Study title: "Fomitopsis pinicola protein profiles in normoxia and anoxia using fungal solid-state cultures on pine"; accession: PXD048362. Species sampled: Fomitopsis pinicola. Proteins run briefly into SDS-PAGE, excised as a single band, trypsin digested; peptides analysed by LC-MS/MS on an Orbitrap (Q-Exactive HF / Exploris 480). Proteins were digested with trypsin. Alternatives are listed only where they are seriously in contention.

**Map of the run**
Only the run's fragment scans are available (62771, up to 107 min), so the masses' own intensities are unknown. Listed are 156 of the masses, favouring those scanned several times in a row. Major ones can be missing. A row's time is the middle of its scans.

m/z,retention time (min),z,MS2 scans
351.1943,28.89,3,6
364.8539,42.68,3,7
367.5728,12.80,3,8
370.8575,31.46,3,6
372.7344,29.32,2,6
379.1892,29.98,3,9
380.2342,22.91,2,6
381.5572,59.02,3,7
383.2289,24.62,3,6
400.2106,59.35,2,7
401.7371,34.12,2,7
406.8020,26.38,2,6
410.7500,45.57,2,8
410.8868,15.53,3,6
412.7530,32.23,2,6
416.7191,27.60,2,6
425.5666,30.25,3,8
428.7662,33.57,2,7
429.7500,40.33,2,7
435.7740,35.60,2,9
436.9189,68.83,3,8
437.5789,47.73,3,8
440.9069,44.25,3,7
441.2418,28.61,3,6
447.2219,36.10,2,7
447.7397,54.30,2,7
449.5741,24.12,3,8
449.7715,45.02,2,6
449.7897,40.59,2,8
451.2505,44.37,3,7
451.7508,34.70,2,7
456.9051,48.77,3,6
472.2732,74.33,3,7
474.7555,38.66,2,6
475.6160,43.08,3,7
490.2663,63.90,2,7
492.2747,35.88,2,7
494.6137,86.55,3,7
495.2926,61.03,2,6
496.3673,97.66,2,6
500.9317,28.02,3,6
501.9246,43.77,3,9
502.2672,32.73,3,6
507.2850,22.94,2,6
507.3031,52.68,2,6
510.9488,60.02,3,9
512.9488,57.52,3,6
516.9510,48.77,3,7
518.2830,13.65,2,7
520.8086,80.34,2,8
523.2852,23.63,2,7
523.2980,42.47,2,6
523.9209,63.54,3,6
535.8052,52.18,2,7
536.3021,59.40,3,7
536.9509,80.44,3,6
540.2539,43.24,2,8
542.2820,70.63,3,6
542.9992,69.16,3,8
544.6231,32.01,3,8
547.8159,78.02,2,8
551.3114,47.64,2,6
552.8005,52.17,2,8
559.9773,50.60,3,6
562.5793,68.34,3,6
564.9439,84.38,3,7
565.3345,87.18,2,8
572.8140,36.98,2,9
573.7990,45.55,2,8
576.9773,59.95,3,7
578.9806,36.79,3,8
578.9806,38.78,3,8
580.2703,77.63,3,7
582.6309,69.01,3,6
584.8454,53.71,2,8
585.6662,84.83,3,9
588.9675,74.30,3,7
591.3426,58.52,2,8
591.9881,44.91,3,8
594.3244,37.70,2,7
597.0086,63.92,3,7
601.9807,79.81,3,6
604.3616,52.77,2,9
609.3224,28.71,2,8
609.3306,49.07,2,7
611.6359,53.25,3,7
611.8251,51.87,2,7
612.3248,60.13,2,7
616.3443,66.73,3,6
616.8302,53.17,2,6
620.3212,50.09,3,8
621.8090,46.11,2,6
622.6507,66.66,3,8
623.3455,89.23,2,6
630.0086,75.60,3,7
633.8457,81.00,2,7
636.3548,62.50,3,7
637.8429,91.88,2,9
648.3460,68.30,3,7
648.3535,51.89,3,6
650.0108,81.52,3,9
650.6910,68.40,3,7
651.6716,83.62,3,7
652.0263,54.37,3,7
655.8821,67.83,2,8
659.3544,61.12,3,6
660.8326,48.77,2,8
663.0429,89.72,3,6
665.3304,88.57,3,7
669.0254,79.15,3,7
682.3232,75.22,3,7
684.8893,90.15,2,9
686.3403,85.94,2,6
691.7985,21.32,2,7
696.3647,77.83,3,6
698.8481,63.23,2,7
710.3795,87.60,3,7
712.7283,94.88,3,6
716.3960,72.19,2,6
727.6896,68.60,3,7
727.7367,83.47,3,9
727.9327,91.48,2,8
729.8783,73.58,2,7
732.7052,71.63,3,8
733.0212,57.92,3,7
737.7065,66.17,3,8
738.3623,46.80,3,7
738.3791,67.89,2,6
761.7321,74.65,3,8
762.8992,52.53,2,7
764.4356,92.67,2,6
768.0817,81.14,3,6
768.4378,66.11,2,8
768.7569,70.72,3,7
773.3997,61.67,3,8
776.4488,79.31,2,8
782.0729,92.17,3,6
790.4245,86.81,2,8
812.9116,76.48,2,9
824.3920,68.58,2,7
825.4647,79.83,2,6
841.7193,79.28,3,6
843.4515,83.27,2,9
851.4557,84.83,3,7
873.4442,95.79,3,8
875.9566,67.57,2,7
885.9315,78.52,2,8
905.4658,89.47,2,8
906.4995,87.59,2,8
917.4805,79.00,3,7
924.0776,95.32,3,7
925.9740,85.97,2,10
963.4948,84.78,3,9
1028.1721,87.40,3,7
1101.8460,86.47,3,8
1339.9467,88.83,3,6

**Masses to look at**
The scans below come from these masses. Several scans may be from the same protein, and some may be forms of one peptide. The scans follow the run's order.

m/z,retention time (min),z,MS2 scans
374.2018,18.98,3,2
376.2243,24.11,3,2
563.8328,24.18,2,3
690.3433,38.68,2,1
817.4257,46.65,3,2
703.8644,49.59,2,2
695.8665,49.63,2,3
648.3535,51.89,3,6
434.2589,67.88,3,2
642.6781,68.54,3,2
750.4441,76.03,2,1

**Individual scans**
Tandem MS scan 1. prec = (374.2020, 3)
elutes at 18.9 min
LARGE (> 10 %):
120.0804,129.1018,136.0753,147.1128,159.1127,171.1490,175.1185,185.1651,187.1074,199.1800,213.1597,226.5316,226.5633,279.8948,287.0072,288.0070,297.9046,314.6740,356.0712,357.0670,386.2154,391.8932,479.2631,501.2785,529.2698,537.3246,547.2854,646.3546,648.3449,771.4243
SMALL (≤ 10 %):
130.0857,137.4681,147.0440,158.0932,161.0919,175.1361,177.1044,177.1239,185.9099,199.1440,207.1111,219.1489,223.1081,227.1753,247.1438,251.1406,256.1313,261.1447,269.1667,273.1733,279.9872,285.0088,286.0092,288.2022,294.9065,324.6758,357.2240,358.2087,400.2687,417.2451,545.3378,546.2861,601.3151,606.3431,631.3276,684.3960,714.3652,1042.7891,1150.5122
Hits:
1. YSVSFHRPK, secure
Fragment annotation: 136.0753: imm. Y; 120.0804: imm. F; 771.4243: y6; 129.1018: y1-H2O; 386.2154: y6(2+); 147.1128: y1; 479.2631: y8(2+); 537.3246: y4; 269.1667: y4(2+); 130.0857: y1-NH3; 684.3960: y5; 400.2687: y3; 223.1081: a2

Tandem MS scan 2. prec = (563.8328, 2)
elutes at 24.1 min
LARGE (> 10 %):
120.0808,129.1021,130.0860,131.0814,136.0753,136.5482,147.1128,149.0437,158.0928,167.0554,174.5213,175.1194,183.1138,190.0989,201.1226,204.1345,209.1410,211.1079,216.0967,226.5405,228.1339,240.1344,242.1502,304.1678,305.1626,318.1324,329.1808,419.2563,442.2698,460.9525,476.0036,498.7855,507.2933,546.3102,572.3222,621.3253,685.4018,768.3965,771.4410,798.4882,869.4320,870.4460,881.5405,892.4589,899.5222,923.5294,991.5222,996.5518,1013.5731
Hits:
1. INTLIRPDGK, secure
Fragment annotation: 899.5222: y8; 1013.5731: y9; 228.1339: b2; 798.4882: y7; 685.4018: y6; 129.1021: y1-H2O; 204.1345: y2; 507.2933: y9(2+); 498.7855: y9-NH3(2+); 996.5518: y9-NH3; 923.5294: b8; 329.1808: b3; 147.1128: y1; 211.1079: b2-NH3; 572.3222: y5; 216.0967: NT internal; 442.2698: b4; 130.0860: y1-NH3

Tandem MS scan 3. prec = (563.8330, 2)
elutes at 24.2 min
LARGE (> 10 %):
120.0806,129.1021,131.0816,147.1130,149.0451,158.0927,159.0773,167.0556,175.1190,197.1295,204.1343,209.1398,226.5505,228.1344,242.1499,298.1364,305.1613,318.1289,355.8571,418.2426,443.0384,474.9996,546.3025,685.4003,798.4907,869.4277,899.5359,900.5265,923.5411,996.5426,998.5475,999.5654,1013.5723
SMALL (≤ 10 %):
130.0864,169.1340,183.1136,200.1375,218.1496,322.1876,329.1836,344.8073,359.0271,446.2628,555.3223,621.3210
The same precursor as scan 2 and at about the same time. The peaks in common include that scan's b3, b8, y1, y2, y6, y7, y8 and y9.
Hits:
1. INTLIRPDGK, secure
Fragment annotation: 899.5359: y8; 129.1021: y1-H2O; 1013.5723: y9; 204.1343: y2; 685.4003: y6; 147.1130: y1; 228.1344: b2; 798.4907: y7; 923.5411: b8; 996.5426: y9-NH3; 555.3223: p-NH3(2+); 130.0864: y1-NH3; 200.1375: a2; 329.1836: b3

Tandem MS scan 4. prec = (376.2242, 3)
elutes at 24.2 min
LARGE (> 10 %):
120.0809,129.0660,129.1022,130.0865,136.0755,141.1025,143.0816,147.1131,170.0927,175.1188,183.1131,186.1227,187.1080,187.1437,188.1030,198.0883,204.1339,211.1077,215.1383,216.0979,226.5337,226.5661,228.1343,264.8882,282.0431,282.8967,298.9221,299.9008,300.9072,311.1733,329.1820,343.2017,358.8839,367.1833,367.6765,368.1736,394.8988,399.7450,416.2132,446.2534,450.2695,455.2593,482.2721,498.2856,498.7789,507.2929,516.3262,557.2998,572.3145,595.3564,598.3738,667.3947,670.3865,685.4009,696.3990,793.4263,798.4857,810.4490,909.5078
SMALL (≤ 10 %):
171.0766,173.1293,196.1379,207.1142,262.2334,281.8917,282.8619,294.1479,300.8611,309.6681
Same neutral mass as scan 2, in a different charge state and at about the same time. The peaks in common include scan 2's b2, b3, y1, y2, y5, y6, y7 and y9(2+).
Hits:
1. INTLIRPDGK, secure
Fragment annotation: 204.1339: y2; 685.4009: y6; 798.4857: y7; 129.1022: y1-H2O; 572.3145: y5; 147.1131: y1; 130.0865: y1-NH3; 498.7789: y9-NH3(2+); 450.2695: y8(2+); 399.7450: y7(2+); 228.1343: b2; 507.2929: y9(2+); 482.2721: b9-NH3(2+); 667.3947: y6-H2O; 343.2017: y6(2+); 416.2132: y4; 311.1733: b3-H2O; 329.1820: b3; 187.1080: y2-NH3; 186.1227: y2-H2O; 498.2856: y9-H2O(2+); 211.1077: b2-NH3

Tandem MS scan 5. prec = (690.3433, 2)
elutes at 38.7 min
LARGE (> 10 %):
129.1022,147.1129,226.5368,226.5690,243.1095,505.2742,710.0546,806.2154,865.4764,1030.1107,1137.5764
Hits:
1. GGQANSYDEIVVK, probable
Fragment annotation: 147.1129: y1; 243.1095: b3; 1137.5764: y10; 865.4764: y7; 129.1022: y1-H2O

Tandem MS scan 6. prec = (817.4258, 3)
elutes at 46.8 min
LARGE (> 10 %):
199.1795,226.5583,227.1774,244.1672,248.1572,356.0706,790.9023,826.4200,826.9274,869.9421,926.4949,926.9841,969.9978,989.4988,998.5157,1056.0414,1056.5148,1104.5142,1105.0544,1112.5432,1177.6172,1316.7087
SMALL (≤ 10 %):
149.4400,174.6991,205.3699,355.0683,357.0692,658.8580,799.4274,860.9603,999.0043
Hits:
1. IINNGSISAYTPRPNTAPYTATK, probable
Fragment annotation: 869.9421: y16(2+); 199.1795: a2; 826.9274: y15(2+)+i; 926.4949: y17(2+); 1112.5432: y21(2+); 969.9978: y18(2+); 1316.7087: y12; 790.9023: y14(2+); 227.1774: b2; 248.1572: y2; 826.4200: y15(2+); 989.4988: y19-H2O(2+); 998.5157: y19(2+); 658.8580: y12(2+); 799.4274: b8

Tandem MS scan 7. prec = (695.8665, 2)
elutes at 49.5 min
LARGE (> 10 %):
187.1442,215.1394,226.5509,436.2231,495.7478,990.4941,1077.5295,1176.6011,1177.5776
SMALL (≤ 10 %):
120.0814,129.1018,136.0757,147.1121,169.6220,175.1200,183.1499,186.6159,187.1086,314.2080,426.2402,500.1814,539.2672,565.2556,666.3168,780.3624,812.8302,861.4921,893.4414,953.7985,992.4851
Hits:
1. TIVSPLNTESAMK, secure
Fragment annotation: 187.1442: a2; 215.1394: b2; 990.4941: y9; 1077.5295: y10; 1176.6011: y11; 495.7478: y9(2+); 436.2231: y4; 780.3624: y7; 187.1086: VS internal; 893.4414: y8; 314.2080: b3; 539.2672: y10(2+); 666.3168: y6; 565.2556: y5; 129.1018: y1-H2O; 147.1121: y1

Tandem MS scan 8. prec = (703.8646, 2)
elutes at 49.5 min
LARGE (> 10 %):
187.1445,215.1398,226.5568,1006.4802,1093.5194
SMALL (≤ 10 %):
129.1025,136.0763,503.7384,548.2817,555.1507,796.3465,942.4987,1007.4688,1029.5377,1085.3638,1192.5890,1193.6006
Compared with scan 7, this peptide measures about 16.00 Da heavier. The peaks in common include that scan's b2. Moved by the same mass, divided by the ion's charge: that scan's y7 to 796.3465, y9 to 1006.4802, y9(2+) to 503.7384, y10 to 1093.5194, y11 to 1192.5890.
Hits:
1. TIVSPLNTESAM[Oxidation]K, probable
Fragment annotation: 187.1445: a2; 215.1398: b2; 1006.4802: y9; 1093.5194: y10; 503.7384: y9(2+); 1193.6006: y11+i; 1192.5890: y11; 796.3465: y7; 129.1025: y1-H2O

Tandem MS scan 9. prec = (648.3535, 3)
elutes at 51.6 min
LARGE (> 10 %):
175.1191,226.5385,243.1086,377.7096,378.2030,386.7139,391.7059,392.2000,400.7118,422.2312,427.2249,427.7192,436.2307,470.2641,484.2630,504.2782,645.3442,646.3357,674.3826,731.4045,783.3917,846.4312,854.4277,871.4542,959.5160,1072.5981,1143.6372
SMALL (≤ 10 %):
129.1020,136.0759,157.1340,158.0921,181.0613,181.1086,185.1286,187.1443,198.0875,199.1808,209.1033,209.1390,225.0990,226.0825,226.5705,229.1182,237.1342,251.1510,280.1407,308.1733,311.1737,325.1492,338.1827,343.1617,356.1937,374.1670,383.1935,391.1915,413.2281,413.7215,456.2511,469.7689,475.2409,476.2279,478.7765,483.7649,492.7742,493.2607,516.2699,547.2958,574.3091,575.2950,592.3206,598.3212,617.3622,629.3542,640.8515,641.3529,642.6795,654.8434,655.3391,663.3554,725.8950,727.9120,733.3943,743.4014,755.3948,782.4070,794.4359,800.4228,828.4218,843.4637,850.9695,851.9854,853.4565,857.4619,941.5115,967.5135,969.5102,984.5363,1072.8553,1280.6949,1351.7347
Hits:
1. QNIHVAHAIIDGGILTDR, secure
Fragment annotation: 846.4312: y8; 959.5160: y9; 392.2000: b7-NH3(2+); 731.4045: y7; 427.7192: b8-NH3(2+); 436.2307: b8(2+); 427.2249: b8-H2O(2+); 400.7118: b7(2+); 175.1191: y1; 391.7059: b7-H2O(2+); 1072.5981: y10; 504.2782: y4; 854.4277: b8-NH3; 1143.6372: y11; 646.3357: b6-NH3; 674.3826: y6; 243.1086: b2; 871.4542: b8; 783.3917: b7-NH3; 645.3442: b6-H2O; 484.2630: b9-NH3(2+); 391.1915: y3; 483.7649: b9-H2O(2+); 476.2279: b4-NH3; 492.7742: b9(2+); 225.0990: b2-H2O; 209.1033: AH internal; 663.3554: b6; 226.0825: b2-NH3; 967.5135: b9-NH3; 1351.7347: y13; 617.3622: y5; 655.3391: b13-NH3(2+); 794.4359: y15(2+); 800.4228: b7; 308.1733: HVA internal; 157.1340: AI-CO internal; 984.5363: b9; 574.3091: b5-H2O; 280.1407: AHA internal; 575.2950: b5-NH3; 475.2409: b4-H2O; 642.6795: p-NH3(3+); 343.1617: IDGG internal; 356.1937: b3; 1280.6949: y12; 592.3206: b5; 828.4218: y8-H2O; 181.1086: AH-CO internal; 374.1670: y3-NH3; 185.1286: AI internal; 782.4070: b7-H2O; 158.0921: y1-NH3; 209.1390: HV-CO internal; 338.1827: b3-H2O; 237.1342: HV internal; 251.1510: IH internal; 641.3529: y12(2+)+i; 941.5115: y9-H2O; 850.9695: y16(2+); 654.8434: b13-H2O(2+); 640.8515: y12(2+); 229.1182: ID internal; 843.4637: a8

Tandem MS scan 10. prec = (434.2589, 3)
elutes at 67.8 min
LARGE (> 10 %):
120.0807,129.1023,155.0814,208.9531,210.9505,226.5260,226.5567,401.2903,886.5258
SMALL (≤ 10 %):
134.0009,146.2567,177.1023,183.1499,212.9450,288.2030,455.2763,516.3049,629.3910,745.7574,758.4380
Hits:
1. FGPIKELDILR, secure
Fragment annotation: 120.0807: imm. F; 886.5258: y7; 401.2903: y3; 758.4380: y6; 629.3910: y5; 516.3049: y4; 288.2030: y2; 177.1023: a2

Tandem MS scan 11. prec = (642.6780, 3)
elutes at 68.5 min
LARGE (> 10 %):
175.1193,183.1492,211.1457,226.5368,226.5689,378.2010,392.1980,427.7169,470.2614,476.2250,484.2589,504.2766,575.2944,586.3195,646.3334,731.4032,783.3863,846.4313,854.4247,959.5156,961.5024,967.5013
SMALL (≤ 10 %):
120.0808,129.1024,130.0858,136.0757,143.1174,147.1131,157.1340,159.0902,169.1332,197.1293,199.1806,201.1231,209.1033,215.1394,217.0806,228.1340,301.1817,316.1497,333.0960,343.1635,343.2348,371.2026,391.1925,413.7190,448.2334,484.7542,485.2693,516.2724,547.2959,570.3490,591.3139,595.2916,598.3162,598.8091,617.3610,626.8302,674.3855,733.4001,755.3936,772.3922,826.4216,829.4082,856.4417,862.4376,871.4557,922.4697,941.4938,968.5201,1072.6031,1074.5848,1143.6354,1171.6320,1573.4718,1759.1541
Compared with scan 9, the neutral mass is about 17.03 Da lighter. The peaks in common include scan 9's y4, y5, y6, y7, y8, y9, y10 and y11. Shifted by that mass, divided by the ion's charge: that scan's b5 to 575.2944, b6 to 646.3334, b7 to 783.3863, b7(2+) to 392.1980, b8 to 854.4247.
Hits:
1. [Gln->pyro-Glu]-QNIHVAHAIIDGGILTDR, secure
Fragment annotation: 392.1980: b7(2+); 846.4313: y8; 427.7169: b8(2+); 959.5156: y9; 731.4032: y7; 854.4247: b8; 175.1193: y1; 783.3863: b7; 646.3334: b6; 504.2766: y4; 476.2250: b4; 575.2944: b5; 484.2589: b9(2+); 967.5013: b9; 674.3855: y6; 1072.6031: y10; 391.1925: y3; 448.2334: a4; 755.3936: a7; 1143.6354: y11; 829.4082: y8-NH3; 598.3162: b11(2+); 209.1033: AH internal; 617.3610: y5; 547.2959: a5; 941.4938: y9-H2O; 343.1635: IDGG internal; 197.1293: LT-H2O internal; 626.8302: b12(2+); 228.1340: NI internal; 217.0806: TD internal; 215.1394: LT internal
Looks chimeric with: IPIVNEFEPVK/2 at m/z 642.86, with 147.1131: y1; 211.1457: b2; 343.2348: y3; 961.5024: y8; 1074.5848: y9; 1171.6320: y10

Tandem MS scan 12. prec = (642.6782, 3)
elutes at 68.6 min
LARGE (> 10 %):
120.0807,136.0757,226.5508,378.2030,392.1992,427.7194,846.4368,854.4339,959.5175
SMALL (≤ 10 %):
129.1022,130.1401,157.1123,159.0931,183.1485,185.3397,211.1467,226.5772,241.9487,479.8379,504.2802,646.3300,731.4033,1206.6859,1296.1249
The same precursor as scan 11 and at about the same time. The peaks in common include that scan's b6, b7(2+), b8, b8(2+), y4, y7, y8 and y9.
Hits:
1. [Gln->pyro-Glu]-QNIHVAHAIIDGGILTDR, probable
Fragment annotation: 427.7194: b8(2+); 392.1992: b7(2+); 846.4368: y8; 959.5175: y9; 854.4339: b8; 731.4033: y7; 646.3300: b6; 504.2802: y4

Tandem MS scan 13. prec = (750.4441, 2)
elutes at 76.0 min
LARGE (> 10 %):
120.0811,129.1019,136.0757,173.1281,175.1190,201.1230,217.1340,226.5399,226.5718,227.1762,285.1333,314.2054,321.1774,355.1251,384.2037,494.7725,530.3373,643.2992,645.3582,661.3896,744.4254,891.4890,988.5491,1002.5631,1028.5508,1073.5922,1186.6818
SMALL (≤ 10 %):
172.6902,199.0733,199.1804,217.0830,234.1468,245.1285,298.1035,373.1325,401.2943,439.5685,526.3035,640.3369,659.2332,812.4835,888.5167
Hits:
1. SIILANNINLLSSK, secure
Fragment annotation: 201.1230: b2; 173.1281: a2; 1073.5922: y10; 314.2054: b3; 1186.6818: y11; 1002.5631: y9; 129.1019: y1-H2O; 661.3896: y6; 321.1774: y3; 888.5167: y8; 234.1468: y2
Looks chimeric with: HFVMQQSGESEPFVDEILR/3 at m/z 750.03, with 175.1190: y1; 285.1333: b2; 384.2037: b3; 643.2992: b5; 645.3582: y5; 744.4254: y6; 891.4890: y7; 988.5491: y8

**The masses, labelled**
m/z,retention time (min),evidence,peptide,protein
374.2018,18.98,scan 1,YSVSFHRPK,Large ribosomal subunit protein uL23 N-terminal domain-containing protein (A0A165NKV0)
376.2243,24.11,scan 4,INTLIRPDGK,Large ribosomal subunit protein uL23 N-terminal domain-containing protein (A0A165NKV0)
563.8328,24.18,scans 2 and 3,INTLIRPDGK,Large ribosomal subunit protein uL23 N-terminal domain-containing protein (A0A165NKV0)
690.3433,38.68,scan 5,GGQANSYDEIVVK,Class E vacuolar protein-sorting machinery protein HSE1 (S8ECQ3)
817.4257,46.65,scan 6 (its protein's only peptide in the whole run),IINNGSISAYTPRPNTAPYTATK,NAD(P)-binding protein (A0A165NLQ6) (rests on one peptide)
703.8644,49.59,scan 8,TIVSPLNTESAM[Oxidation]K,Large ribosomal subunit protein uL23 N-terminal domain-containing protein (A0A165NKV0)
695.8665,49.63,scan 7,TIVSPLNTESAMK,Large ribosomal subunit protein uL23 N-terminal domain-containing protein (A0A165NKV0)
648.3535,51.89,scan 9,QNIHVAHAIIDGGILTDR,Short-chain dehydrogenase/reductase SDR (A0A165N3U2)
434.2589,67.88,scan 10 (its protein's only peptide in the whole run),FGPIKELDILR,NTF2-domain-containing protein (A0A165QU63) (rests on one peptide)
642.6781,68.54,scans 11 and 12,[Gln->pyro-Glu]-QNIHVAHAIIDGGILTDR,Short-chain dehydrogenase/reductase SDR (A0A165N3U2)
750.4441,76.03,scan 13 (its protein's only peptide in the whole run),SIILANNINLLSSK,DNA replication licensing factor MCM3 (A0A165MEF6) (rests on one peptide)

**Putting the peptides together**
- Scans 1, 2, 3, 4, 7 and 8: 3 peptides of Large ribosomal subunit protein uL23 N-terminal domain-containing protein (DAEQUDRAFT_729503, A0A165NKV0, Daedalea quercina). These scans cover residues 43-51, 77-89 and 125-134 of its 157 residues.